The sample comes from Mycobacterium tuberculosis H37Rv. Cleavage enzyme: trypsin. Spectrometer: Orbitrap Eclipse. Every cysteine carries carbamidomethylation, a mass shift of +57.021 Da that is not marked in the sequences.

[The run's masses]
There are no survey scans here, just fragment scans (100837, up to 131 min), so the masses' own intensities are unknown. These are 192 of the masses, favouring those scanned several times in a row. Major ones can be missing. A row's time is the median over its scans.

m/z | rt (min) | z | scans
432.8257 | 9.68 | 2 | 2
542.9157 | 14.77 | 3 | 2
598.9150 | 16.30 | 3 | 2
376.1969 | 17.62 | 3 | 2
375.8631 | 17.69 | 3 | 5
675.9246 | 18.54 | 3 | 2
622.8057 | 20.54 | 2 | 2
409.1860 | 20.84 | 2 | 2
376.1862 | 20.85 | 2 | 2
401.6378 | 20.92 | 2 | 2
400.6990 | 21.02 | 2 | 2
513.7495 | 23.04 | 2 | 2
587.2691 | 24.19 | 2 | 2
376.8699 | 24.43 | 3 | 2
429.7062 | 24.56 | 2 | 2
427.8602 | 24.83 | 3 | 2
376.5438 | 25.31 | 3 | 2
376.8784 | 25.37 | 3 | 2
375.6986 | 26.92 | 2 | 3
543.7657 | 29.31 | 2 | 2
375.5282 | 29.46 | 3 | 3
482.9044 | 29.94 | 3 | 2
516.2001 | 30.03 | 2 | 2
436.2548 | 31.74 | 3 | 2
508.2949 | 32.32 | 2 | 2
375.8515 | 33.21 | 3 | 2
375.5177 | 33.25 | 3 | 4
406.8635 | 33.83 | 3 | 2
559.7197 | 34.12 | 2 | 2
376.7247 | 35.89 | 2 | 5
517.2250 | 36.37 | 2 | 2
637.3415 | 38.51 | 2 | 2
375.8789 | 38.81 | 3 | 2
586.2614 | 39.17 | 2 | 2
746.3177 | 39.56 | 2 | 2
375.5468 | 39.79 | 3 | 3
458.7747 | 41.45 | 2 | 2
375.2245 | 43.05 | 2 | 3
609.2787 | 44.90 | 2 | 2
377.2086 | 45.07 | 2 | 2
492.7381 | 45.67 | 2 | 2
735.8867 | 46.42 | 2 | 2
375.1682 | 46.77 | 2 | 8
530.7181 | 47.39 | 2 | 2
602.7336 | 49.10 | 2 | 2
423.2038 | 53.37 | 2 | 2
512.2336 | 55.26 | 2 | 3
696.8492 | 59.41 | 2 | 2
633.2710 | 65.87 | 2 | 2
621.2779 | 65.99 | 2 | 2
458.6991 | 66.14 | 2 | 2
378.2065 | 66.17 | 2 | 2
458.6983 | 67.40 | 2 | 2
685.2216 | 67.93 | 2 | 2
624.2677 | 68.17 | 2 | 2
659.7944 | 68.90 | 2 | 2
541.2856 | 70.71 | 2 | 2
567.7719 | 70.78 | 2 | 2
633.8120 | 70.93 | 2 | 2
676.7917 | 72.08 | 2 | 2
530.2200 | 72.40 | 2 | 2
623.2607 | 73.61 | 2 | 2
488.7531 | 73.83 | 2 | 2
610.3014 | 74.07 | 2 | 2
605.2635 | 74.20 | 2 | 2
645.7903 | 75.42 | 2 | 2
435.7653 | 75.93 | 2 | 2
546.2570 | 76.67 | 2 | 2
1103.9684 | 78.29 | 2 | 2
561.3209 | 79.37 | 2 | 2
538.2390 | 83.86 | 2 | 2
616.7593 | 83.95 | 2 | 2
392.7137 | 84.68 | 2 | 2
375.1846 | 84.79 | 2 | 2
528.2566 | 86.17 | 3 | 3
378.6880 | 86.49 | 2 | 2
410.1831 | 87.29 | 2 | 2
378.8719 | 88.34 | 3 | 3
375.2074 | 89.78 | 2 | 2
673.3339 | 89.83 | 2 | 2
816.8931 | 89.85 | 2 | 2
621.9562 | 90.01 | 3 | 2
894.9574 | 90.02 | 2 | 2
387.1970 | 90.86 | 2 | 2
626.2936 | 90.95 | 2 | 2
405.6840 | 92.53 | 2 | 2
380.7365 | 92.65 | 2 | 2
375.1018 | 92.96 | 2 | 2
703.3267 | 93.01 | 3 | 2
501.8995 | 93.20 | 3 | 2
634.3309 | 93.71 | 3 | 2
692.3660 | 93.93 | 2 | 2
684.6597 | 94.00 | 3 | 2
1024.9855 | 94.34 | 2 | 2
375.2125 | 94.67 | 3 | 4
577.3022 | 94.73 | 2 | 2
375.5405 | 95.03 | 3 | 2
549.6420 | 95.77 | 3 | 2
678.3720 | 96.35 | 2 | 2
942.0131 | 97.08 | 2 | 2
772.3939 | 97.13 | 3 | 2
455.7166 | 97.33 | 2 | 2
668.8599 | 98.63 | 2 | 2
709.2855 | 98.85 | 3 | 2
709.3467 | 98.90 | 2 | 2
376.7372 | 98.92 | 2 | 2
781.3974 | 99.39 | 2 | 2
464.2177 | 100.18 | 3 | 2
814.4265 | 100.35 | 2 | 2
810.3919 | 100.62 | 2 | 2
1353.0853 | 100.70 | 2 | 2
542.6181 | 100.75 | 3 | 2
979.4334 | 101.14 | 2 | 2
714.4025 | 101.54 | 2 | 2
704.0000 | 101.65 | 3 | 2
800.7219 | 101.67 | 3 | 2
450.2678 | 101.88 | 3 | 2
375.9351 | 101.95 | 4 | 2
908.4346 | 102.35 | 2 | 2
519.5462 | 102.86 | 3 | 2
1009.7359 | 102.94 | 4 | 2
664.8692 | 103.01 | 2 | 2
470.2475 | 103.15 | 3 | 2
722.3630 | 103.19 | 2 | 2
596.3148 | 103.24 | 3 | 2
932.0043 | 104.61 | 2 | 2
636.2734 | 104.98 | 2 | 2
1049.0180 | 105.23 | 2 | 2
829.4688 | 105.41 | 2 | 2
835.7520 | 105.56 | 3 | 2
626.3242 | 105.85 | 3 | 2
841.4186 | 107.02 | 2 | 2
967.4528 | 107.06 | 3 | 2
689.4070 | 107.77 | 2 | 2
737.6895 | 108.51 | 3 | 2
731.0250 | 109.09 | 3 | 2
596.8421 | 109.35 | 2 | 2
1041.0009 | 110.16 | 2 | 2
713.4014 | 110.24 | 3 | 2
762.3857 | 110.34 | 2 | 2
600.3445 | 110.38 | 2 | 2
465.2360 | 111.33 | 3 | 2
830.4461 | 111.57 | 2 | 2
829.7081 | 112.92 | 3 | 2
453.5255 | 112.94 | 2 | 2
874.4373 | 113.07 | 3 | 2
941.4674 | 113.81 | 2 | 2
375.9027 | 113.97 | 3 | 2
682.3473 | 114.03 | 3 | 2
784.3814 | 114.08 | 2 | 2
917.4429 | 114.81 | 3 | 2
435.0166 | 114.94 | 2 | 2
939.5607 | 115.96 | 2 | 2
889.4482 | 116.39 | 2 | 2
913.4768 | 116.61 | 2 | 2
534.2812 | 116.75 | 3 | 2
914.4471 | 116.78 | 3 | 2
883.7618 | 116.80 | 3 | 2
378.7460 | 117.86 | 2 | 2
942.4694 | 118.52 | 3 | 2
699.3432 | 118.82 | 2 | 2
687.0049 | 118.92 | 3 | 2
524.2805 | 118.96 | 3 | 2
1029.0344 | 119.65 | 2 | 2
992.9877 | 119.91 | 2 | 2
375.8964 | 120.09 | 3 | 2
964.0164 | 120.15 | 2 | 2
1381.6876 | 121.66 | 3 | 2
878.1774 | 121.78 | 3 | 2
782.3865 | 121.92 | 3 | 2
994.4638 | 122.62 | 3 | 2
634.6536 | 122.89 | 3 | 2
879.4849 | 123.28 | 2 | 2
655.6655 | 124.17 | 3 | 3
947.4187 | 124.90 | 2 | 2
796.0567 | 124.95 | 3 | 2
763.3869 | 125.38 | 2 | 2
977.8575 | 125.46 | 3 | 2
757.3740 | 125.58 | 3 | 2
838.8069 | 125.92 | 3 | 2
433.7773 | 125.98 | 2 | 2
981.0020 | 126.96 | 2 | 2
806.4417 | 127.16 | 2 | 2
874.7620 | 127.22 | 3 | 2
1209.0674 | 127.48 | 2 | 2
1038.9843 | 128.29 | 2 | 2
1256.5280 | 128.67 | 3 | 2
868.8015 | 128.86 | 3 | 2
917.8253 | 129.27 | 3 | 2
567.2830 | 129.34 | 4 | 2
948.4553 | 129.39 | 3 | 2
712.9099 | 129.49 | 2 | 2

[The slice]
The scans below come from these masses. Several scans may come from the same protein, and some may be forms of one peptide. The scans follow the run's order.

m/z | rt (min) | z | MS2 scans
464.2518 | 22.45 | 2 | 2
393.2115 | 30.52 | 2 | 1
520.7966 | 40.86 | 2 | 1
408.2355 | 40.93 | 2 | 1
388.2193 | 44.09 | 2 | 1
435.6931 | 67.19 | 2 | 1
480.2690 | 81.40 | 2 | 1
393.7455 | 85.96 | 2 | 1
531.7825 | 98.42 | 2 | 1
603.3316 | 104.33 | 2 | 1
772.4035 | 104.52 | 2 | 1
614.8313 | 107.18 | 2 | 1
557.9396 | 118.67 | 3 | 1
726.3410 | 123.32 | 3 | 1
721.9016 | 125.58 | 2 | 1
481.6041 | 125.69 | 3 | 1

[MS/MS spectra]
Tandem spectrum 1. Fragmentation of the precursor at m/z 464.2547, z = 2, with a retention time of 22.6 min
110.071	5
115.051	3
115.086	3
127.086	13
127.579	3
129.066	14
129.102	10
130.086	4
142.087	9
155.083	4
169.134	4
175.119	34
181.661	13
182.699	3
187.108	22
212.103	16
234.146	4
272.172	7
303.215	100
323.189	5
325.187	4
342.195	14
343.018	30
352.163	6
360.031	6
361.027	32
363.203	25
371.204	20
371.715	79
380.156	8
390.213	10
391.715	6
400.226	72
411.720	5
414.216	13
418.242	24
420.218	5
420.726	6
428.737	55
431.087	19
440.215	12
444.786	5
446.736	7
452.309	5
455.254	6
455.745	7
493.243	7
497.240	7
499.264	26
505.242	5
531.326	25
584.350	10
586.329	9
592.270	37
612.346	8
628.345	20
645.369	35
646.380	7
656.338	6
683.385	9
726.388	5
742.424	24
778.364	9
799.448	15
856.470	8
Sequence: AGGPNLDKR
Assignment confidence: confident, 99%
Interpreted peaks: 115.051 -> internal GG; 127.086 -> internal GP-CO; 129.066 -> b2; 155.083 -> internal GP; 175.119 -> y1; 212.103 -> internal PN; 303.215 -> y2; 323.189 -> y5(2+); 325.187 -> internal PNL; 363.203 -> y6-NH3(2+); 371.715 -> y6(2+); 380.156 -> b5-NH3; 391.715 -> y7-NH3(2+); 400.226 -> y7(2+); 418.242 -> y3; 428.737 -> y8(2+); 440.215 -> internal PNLD; 455.254 -> prec-H2O(2+); 455.745 -> prec-NH3(2+); 493.243 -> b6-NH3; 531.326 -> y4; 628.345 -> y5-NH3; 645.369 -> y5; 742.424 -> y6; 799.448 -> y7; 856.470 -> y8

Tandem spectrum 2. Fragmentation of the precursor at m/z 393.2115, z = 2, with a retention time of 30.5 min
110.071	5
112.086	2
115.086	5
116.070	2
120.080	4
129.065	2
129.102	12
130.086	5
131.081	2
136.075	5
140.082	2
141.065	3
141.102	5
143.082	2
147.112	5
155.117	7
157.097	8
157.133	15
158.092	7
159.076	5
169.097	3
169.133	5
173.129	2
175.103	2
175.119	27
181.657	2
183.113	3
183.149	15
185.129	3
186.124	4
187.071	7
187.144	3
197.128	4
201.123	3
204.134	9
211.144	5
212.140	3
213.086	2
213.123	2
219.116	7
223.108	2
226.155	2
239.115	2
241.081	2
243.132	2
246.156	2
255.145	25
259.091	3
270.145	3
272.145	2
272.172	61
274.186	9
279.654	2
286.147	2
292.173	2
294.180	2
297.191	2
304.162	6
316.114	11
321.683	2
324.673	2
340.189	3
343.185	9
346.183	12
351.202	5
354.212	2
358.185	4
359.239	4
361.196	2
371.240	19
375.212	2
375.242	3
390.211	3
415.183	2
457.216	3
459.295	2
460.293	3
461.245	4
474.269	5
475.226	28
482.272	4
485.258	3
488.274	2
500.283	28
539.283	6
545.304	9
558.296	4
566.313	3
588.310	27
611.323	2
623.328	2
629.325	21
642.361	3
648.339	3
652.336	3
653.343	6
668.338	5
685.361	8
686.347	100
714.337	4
Sequence: VGEEVPR
Assignment confidence: confident, 99%
Interpreted peaks: 112.086 -> imm. R-NH3; 129.102 -> a2; 157.097 -> b2; 158.092 -> y1-NH3; 159.076 -> internal GE-CO; 175.119 -> y1; 187.071 -> internal GE; 241.081 -> internal EE-H2O; 255.145 -> y2-NH3; 259.091 -> internal EE; 272.172 -> y2; 316.114 -> internal GEE; 354.212 -> y3-NH3; 371.240 -> y3; 415.183 -> b4; 482.272 -> y4-H2O; 500.283 -> y4; 629.325 -> y5; 668.338 -> y6-H2O; 686.347 -> y6
Apparently also in the isolation window: VPLEGGGR (2+, m/z 392.72): 197.128 -> b2; 346.183 -> y4; 475.226 -> y5; 588.310 -> y6; 685.361 -> y7

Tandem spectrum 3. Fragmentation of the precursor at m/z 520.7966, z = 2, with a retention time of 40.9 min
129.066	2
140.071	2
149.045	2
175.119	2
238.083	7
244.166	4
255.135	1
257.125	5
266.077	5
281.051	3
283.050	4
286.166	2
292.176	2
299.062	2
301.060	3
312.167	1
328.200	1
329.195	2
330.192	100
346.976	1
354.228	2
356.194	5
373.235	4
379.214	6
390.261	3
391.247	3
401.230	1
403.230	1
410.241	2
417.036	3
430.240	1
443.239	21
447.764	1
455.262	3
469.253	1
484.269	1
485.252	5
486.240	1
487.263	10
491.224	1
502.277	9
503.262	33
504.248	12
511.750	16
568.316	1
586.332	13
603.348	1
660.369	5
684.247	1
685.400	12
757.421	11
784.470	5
Sequence: GAQVVVGTPGR
Assignment confidence: confident, 99%
Interpreted peaks: 129.066 -> b2; 175.119 -> y1; 257.125 -> b3; 312.167 -> y3-NH3; 328.200 -> a4; 329.195 -> y3; 356.194 -> b4; 430.240 -> y4; 447.764 -> y9-H2O(2+); 455.262 -> b5; 469.253 -> y5-H2O; 487.263 -> y5; 568.316 -> y6-H2O; 586.332 -> y6; 685.400 -> y7; 784.470 -> y8

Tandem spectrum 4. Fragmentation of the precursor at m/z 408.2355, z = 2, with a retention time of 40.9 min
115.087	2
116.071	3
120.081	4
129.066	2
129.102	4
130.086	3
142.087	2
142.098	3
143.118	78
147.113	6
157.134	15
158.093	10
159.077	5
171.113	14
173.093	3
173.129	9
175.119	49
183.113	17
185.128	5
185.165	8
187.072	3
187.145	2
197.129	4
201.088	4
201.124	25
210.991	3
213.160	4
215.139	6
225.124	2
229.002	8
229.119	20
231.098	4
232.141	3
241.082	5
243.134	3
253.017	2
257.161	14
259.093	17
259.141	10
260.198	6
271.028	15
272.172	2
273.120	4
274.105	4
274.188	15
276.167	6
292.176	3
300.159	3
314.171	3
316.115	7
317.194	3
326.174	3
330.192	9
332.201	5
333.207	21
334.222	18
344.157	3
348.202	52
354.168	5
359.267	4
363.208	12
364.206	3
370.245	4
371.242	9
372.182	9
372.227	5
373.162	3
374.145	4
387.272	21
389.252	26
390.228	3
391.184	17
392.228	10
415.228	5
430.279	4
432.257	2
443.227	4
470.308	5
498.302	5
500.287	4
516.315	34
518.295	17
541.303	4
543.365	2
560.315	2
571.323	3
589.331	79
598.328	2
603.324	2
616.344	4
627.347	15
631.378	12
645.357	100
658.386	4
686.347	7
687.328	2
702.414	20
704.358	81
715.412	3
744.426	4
Sequence: AVEEIVR
Assignment confidence: probable, 95%
Interpreted peaks: 143.118 -> a2; 158.093 -> y1-NH3; 171.113 -> b2; 175.119 -> y1; 257.161 -> y2-NH3; 274.188 -> y2; 300.159 -> b3; 364.206 -> y6-NH3(2+); 370.245 -> y3-NH3; 387.272 -> y3; 498.302 -> y4-H2O; 516.315 -> y4; 627.347 -> y5-H2O; 645.357 -> y5; 744.426 -> y6

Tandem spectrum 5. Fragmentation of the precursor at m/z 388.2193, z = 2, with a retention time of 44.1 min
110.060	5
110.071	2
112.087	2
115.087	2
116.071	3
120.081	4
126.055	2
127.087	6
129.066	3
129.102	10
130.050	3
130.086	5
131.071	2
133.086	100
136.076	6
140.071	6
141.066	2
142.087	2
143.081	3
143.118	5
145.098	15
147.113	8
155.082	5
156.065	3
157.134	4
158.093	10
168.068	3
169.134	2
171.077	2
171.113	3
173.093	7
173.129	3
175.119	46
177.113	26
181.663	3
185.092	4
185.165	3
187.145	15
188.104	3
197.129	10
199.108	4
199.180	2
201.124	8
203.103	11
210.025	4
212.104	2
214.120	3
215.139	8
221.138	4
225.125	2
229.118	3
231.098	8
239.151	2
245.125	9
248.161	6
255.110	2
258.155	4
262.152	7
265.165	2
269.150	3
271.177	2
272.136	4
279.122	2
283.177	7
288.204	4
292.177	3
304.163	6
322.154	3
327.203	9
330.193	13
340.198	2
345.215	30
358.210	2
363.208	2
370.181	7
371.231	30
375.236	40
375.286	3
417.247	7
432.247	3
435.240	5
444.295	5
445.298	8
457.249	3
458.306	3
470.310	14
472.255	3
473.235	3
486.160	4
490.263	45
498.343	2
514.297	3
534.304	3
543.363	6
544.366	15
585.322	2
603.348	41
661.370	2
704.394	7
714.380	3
Sequence: ATLDLSR
Assignment confidence: confident, 99%
Interpreted peaks: 112.087 -> imm. R-NH3; 145.098 -> a2; 155.082 -> b2-H2O; 158.093 -> y1-NH3; 173.093 -> b2; 175.119 -> y1; 245.125 -> y2-NH3; 262.152 -> y2; 358.210 -> y3-NH3; 375.236 -> y3; 472.255 -> y4-H2O; 473.235 -> y4-NH3; 490.263 -> y4; 603.348 -> y5; 704.394 -> y6

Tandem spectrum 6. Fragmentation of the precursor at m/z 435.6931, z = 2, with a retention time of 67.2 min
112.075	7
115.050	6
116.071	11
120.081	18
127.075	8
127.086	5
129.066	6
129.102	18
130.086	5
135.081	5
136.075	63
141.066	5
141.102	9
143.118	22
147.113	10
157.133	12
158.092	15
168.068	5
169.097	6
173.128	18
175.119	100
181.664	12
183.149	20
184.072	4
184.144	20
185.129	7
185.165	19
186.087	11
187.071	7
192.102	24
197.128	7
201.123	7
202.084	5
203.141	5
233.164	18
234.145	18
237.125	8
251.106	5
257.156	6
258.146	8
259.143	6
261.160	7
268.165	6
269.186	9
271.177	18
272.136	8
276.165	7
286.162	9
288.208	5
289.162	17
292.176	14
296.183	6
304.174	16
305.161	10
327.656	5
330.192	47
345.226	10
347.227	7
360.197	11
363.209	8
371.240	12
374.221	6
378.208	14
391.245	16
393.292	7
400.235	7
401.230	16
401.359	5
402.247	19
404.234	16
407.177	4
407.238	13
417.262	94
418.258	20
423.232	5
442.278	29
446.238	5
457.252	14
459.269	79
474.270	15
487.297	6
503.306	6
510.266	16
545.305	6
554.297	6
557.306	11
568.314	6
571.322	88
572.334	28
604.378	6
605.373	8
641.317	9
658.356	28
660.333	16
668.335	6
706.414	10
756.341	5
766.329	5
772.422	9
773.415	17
Sequence: NDMSFTR
Assignment confidence: probable, 90%
Interpreted peaks: 120.081 -> imm. F; 158.092 -> y1-NH3; 175.119 -> y1; 202.084 -> a2; 259.143 -> y2-NH3; 276.165 -> y2; 423.232 -> y3; 510.266 -> y4; 641.317 -> y5; 756.341 -> y6
Apparently also in the isolation window: VLTDAPVR (2+, m/z 435.76): 371.240 -> y3; 442.278 -> y4; 557.306 -> y5; 658.356 -> y6

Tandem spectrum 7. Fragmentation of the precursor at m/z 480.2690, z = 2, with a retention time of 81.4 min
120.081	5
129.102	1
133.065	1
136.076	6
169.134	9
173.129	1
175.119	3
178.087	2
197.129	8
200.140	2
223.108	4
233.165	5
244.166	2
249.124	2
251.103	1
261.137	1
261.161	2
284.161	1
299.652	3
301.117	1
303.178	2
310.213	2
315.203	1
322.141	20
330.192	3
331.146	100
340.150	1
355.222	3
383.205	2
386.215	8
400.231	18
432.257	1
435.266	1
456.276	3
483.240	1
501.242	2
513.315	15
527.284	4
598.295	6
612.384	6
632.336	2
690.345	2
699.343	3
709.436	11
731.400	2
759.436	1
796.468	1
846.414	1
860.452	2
Sequence: YSPVLPAGR
Assignment confidence: confident, 99%
Interpreted peaks: 136.076 -> imm. Y; 175.119 -> y1; 223.108 -> a2; 251.103 -> b2; 284.161 -> internal SPV; 303.178 -> y3; 310.213 -> internal PVL; 355.222 -> y7(2+); 383.205 -> y4-NH3; 400.231 -> y4; 513.315 -> y5; 612.384 -> y6; 709.436 -> y7; 796.468 -> y8
Apparently also in the isolation window: LFTPDGPGR (2+, m/z 480.25): 261.161 -> b2; 386.215 -> y4; 501.242 -> y5; 598.295 -> y6; 699.343 -> y7; 846.414 -> y8

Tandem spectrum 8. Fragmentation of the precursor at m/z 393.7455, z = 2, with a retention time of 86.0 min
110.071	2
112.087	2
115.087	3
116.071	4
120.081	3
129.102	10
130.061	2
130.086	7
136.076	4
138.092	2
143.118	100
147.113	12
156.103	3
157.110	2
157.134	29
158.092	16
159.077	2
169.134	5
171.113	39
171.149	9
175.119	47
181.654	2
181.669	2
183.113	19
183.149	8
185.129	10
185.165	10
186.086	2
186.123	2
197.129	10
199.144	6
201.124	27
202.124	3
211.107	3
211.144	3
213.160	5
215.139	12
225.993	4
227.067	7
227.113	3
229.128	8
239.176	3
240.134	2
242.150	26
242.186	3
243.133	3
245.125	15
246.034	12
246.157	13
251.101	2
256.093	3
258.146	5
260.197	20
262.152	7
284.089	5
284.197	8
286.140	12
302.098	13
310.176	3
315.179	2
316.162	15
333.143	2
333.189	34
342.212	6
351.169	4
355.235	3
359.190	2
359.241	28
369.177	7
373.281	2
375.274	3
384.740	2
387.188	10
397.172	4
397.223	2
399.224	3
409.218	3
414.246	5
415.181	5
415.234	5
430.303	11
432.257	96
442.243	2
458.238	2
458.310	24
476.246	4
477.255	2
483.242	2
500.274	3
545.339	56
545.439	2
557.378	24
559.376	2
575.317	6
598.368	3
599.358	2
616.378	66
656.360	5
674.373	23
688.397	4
Sequence: GLAIVASR
Assignment confidence: confident, 99%
Interpreted peaks: 112.087 -> imm. R-NH3; 143.118 -> a2; 157.110 -> y1-H2O; 157.134 -> internal LA-CO; 158.092 -> y1-NH3; 159.077 -> internal AS; 171.113 -> b2; 175.119 -> y1; 185.129 -> internal LA; 185.165 -> internal IV-CO; 213.160 -> internal IV; 240.134 -> internal VAS-H2O; 242.150 -> b3; 245.125 -> y2-NH3; 258.146 -> internal VAS; 262.152 -> y2; 284.197 -> internal AIV; 315.179 -> y3-H2O; 316.162 -> y3-NH3; 333.189 -> y3; 355.235 -> b4; 384.740 -> prec-H2O(2+); 414.246 -> y4-H2O; 415.234 -> y4-NH3; 432.257 -> y4; 545.339 -> y5; 598.368 -> y6-H2O; 599.358 -> y6-NH3; 616.378 -> y6

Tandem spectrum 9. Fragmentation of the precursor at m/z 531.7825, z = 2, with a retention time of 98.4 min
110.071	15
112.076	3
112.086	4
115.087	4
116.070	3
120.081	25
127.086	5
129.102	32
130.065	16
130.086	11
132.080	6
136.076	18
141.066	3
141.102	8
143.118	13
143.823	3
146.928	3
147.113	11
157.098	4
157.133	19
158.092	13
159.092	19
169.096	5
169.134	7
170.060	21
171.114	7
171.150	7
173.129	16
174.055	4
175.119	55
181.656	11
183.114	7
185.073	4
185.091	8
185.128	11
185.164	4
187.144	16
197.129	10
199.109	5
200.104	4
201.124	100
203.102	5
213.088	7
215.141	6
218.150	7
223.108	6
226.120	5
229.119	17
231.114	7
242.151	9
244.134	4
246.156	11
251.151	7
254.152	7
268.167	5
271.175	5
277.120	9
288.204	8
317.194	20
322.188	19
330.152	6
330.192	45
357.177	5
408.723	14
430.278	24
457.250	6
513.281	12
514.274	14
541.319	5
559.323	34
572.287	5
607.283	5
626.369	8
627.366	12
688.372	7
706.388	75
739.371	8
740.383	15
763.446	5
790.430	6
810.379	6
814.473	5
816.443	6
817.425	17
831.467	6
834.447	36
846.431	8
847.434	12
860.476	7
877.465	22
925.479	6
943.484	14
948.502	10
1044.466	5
Sequence: DLQFELAAR
Assignment confidence: confident, 99%
Interpreted peaks: 112.086 -> imm. R-NH3; 120.081 -> imm. F; 158.092 -> y1-NH3; 175.119 -> y1; 201.124 -> a2; 229.119 -> b2; 246.156 -> y2; 317.194 -> y3; 357.177 -> b3; 408.723 -> y7-H2O(2+); 430.278 -> y4; 559.323 -> y5; 688.372 -> y6-H2O; 706.388 -> y6; 816.443 -> y7-H2O; 817.425 -> y7-NH3; 834.447 -> y7

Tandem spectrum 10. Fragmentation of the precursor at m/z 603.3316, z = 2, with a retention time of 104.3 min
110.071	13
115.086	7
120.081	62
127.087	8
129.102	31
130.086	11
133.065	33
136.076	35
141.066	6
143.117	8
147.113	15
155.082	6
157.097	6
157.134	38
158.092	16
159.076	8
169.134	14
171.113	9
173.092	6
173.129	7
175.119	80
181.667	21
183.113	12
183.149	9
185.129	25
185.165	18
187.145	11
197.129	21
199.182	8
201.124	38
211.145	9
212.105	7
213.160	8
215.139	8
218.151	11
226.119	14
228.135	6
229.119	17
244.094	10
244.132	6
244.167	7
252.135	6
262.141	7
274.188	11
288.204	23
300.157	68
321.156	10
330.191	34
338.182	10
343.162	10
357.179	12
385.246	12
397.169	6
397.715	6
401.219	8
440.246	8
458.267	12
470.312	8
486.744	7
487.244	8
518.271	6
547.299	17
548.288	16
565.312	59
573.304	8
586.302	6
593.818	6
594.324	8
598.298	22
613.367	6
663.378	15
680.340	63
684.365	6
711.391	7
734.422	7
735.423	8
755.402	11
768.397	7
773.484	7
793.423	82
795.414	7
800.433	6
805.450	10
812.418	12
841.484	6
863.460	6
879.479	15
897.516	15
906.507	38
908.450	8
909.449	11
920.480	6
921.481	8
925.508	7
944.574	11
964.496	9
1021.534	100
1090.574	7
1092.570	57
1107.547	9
Sequence: IADILDQVYR
Assignment confidence: confident, 99%
Interpreted peaks: 136.076 -> imm. Y; 157.134 -> a2; 158.092 -> y1-NH3; 175.119 -> y1; 185.129 -> b2; 201.124 -> internal DI-CO; 228.135 -> internal QV; 229.119 -> internal DI; 244.094 -> internal DQ; 300.157 -> b3; 321.156 -> y2-NH3; 338.182 -> y2; 343.162 -> internal DQV; 357.179 -> internal LDQ; 547.299 -> y4-H2O; 548.288 -> y4-NH3; 565.312 -> y4; 594.324 -> prec-H2O(2+); 680.340 -> y5; 793.423 -> y6; 906.507 -> y7; 1021.534 -> y8; 1092.570 -> y9

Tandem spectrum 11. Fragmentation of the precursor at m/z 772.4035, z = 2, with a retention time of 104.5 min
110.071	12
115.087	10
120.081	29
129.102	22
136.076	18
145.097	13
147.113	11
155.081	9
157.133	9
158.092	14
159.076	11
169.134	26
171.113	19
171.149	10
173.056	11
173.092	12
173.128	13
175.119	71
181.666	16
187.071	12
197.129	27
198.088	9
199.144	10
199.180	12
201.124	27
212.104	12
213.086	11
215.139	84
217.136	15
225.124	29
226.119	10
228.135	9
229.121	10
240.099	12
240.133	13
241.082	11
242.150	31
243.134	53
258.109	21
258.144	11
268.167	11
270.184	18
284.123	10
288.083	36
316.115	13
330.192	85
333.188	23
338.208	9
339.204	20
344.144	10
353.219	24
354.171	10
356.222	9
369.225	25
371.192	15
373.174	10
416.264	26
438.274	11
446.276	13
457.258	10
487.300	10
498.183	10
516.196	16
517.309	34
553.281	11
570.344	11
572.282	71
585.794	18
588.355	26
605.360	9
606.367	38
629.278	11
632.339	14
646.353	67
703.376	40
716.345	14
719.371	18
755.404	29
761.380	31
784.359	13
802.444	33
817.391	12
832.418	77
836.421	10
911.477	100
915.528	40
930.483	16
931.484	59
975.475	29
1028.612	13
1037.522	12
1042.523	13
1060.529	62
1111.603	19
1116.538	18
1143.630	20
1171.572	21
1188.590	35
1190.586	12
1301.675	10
Sequence: DGDIDILVATDVAAR
Assignment confidence: confident, 99%
Interpreted peaks: 158.092 -> y1-NH3; 173.056 -> b2; 175.119 -> y1; 288.083 -> b3; 416.264 -> y4; 498.183 -> b5-H2O; 516.196 -> b5; 629.278 -> b6; 632.339 -> y6; 703.376 -> y7; 802.444 -> y8; 915.528 -> y9; 1028.612 -> y10; 1143.630 -> y11
Apparently also in the isolation window: ELIQEVADEAIGTR (2+, m/z 772.40): 243.134 -> b2; 333.188 -> y3; 356.222 -> b3; 446.276 -> y4; 517.309 -> y5; 646.353 -> y6; 761.380 -> y7; 832.418 -> y8; 931.484 -> y9; 1060.529 -> y10; 1188.590 -> y11; 1301.675 -> y12

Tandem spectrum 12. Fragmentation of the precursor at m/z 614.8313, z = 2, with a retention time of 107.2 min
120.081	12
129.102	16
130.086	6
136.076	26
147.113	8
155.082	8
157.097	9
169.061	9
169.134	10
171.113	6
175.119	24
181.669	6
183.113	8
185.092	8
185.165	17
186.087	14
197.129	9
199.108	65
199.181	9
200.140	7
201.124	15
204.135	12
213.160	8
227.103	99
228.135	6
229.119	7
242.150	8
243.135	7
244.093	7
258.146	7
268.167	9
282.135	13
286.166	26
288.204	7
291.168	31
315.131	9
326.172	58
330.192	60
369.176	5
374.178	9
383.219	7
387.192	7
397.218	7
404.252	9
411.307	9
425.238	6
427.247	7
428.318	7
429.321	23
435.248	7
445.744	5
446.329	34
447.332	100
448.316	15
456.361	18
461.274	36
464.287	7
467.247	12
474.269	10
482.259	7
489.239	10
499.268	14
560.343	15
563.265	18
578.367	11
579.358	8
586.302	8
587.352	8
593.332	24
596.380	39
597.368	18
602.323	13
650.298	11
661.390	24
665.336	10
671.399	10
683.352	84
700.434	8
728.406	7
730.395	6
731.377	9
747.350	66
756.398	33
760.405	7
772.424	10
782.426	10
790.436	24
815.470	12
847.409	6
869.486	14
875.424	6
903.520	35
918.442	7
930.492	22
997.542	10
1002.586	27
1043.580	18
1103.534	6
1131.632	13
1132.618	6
Sequence: GQIDDLIGEIR
Assignment confidence: probable, 90%
Interpreted peaks: 169.061 -> b2-NH3; 175.119 -> y1; 186.087 -> b2; 288.204 -> y2; 474.269 -> y4; 587.352 -> y5; 700.434 -> y6; 815.470 -> y7; 930.492 -> y8; 1043.580 -> y9

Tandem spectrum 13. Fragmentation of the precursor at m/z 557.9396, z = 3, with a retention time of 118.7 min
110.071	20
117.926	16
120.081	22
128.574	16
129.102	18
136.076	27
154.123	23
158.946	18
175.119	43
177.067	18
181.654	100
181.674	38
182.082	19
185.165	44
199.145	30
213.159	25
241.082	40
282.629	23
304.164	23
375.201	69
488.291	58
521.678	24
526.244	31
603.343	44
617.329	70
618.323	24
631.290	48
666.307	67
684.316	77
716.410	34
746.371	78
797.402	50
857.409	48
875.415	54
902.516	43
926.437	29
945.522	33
Sequence: M[Oxidation]AHAVSAIEEELAER
Assignment confidence: confident, 99%
Interpreted peaks: 110.071 -> imm. H; 175.119 -> y1; 304.164 -> y2; 375.201 -> y3; 488.291 -> y4; 526.244 -> b5; 617.329 -> y5; 666.307 -> b7-H2O; 684.316 -> b7; 746.371 -> y6; 797.402 -> b8; 857.409 -> y7-H2O; 875.415 -> y7; 926.437 -> b9

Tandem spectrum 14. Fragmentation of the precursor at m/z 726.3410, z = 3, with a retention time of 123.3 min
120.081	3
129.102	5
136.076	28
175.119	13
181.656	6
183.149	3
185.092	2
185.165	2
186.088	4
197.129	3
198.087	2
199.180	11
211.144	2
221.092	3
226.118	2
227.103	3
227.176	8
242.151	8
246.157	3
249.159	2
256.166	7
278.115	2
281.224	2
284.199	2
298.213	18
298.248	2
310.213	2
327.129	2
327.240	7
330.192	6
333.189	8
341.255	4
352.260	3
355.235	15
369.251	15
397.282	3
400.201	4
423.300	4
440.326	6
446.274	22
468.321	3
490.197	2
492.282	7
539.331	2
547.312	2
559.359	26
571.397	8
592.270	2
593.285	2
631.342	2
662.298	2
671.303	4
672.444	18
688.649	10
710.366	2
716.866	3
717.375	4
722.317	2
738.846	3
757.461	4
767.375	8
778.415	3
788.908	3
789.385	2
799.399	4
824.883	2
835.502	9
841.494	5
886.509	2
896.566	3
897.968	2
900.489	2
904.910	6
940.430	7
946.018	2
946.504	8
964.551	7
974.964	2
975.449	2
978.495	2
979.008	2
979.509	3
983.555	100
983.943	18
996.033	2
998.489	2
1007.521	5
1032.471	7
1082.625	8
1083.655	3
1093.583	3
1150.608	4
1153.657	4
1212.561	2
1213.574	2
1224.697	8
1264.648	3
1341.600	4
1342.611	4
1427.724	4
Sequence: LPSACDNRPLTWEEFADR
Assignment confidence: probable, 90%
Interpreted peaks: 120.081 -> imm. F; 175.119 -> y1; 183.149 -> a2; 211.144 -> b2; 688.649 -> y17(3+); 710.366 -> y11(2+); 767.375 -> y12(2+); 824.883 -> y13(2+); 904.910 -> y14(2+); 940.430 -> y15(2+); 983.943 -> y16(2+); 1032.471 -> y17(2+)
Apparently also in the isolation window: YGGTEIKYNGEEYLILSAR (3+, m/z 726.03): 221.092 -> b2; 246.157 -> y2; 278.115 -> b3; 333.189 -> y3; 446.274 -> y4; 559.359 -> y5; 672.444 -> y6; 835.502 -> y7; 964.551 -> y8; 1150.608 -> y10; 1212.561 -> b11; 1341.600 -> b12; 1427.724 -> y12

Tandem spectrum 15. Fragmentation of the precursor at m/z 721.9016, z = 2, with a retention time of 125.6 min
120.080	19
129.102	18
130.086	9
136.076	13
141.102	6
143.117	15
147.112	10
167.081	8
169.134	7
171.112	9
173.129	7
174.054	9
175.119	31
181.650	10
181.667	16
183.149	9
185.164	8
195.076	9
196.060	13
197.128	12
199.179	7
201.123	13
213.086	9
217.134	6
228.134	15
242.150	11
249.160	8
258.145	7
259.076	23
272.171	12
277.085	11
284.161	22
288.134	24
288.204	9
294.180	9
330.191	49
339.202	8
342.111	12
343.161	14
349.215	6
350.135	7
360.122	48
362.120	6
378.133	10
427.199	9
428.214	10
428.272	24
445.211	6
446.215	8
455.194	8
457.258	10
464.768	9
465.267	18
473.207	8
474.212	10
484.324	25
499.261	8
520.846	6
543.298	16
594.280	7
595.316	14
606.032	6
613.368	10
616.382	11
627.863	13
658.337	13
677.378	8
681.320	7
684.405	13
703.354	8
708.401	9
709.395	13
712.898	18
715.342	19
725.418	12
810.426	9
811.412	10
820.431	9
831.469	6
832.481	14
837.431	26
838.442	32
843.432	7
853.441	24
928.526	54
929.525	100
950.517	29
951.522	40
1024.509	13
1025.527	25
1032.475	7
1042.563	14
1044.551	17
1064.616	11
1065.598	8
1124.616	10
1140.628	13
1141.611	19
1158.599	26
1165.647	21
Sequence: STIVTLLGDDRPR
Assignment confidence: confident, 99%
Interpreted peaks: 175.119 -> y1; 272.171 -> y2; 284.161 -> b3-H2O; 428.272 -> y3; 543.298 -> y4; 627.863 -> y11(2+); 712.898 -> prec-H2O(2+); 715.342 -> y6; 810.426 -> y7-H2O; 1025.527 -> y9-NH3; 1042.563 -> y9
Apparently also in the isolation window: GLINDPFAEPLVR (2+, m/z 720.90): 171.112 -> b2; 484.324 -> y4; 613.368 -> y5; 684.405 -> y6; 831.469 -> y7; 928.526 -> y8

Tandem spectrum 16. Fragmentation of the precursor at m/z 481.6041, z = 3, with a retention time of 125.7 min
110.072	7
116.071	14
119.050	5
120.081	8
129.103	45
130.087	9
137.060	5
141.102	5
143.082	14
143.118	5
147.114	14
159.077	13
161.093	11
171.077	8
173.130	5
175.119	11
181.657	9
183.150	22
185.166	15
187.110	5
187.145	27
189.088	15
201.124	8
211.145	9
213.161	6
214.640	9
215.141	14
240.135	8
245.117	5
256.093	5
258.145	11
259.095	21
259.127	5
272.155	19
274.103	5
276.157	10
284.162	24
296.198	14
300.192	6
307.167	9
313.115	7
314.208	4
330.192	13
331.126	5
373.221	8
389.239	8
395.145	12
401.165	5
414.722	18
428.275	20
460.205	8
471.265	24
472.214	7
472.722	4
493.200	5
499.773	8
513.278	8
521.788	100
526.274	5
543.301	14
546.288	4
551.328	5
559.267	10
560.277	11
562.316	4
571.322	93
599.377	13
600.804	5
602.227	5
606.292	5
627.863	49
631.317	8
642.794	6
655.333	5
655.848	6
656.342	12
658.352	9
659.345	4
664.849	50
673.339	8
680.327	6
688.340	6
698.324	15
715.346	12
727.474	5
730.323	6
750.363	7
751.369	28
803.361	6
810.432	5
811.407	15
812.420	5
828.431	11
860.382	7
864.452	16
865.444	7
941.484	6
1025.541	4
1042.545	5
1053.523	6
Same neutral mass as scan 15, at another charge and at about the same time. Recurring here: scan 15's y1, y3, y4, y6 and y11(2+).
Sequence: STIVTLLGDDRPR
Assignment confidence: confident, 99%
Interpreted peaks: 161.093 -> a2; 171.077 -> b2-H2O; 173.130 -> internal VT-CO; 175.119 -> y1; 185.166 -> internal IV-CO; 187.145 -> internal TI-CO; 189.088 -> b2; 201.124 -> internal VT; 213.161 -> internal IV; 214.640 -> y3(2+); 215.141 -> internal TI; 272.155 -> y4(2+); 284.162 -> b3-H2O; 296.198 -> internal TIV-H2O; 314.208 -> internal TIV; 401.165 -> internal LGDD; 414.722 -> y7(2+); 428.275 -> y3; 471.265 -> y8(2+); 513.278 -> y9-NH3(2+); 521.788 -> y9(2+); 526.274 -> y4-NH3; 543.301 -> y4; 562.316 -> y10-H2O(2+); 571.322 -> y10(2+); 627.863 -> y11(2+); 698.324 -> y6-NH3; 715.346 -> y6; 810.432 -> y7-H2O; 811.407 -> y7-NH3; 828.431 -> y7; 1025.541 -> y9-NH3

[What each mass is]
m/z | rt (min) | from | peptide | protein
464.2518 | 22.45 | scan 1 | AGGPNLDKR | rplI
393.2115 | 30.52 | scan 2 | VGEEVPR | uvrB
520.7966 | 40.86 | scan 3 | GAQVVVGTPGR | deaD
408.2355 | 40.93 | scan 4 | AVEEIVR | uvrB (or a close relative)
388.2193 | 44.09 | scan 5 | ATLDLSR | deaD
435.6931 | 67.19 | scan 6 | NDMSFTR | uvrB
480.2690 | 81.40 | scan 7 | YSPVLPAGR | dhmA1
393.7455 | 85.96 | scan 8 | GLAIVASR | rplI
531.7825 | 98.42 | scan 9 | DLQFELAAR | uvrB
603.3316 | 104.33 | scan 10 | IADILDQVYR | uvrB
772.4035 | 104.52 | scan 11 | DGDIDILVATDVAAR | deaD
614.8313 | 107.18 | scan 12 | GQIDDLIGEIR | uvrB
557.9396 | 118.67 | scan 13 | M[Oxidation]AHAVSAIEEELAER | uvrB
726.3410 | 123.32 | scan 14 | LPSACDNRPLTWEEFADR | uvrB
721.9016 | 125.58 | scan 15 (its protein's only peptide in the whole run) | STIVTLLGDDRPR | Rv2963 (rests on one peptide)
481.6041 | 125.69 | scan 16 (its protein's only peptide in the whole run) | STIVTLLGDDRPR | Rv2963 (rests on one peptide)

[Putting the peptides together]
- Scans 1 and 8: 2 peptides of Large ribosomal subunit protein bL9 (rplI, P9WH79). These scans cover residues 34-41 and 107-115 of its 152 residues.
- Scans 2, 4, 6, 9, 10, 12, 13 and 14: 8 peptides of UvrABC system protein B (uvrB, P9WFC7). These scans cover residues 17-23, 186-192, 207-213, 278-292, 390-407, 452-462, 615-624 and 690-698 of its 719 residues. 1 of the peptides could also come from a close relative.
- Scans 3, 5 and 11: 3 peptides of ATP-dependent RNA helicase DeaD (deaD, P9WH05). These scans cover residues 132-142, 150-156 and 298-312 of its 563 residues.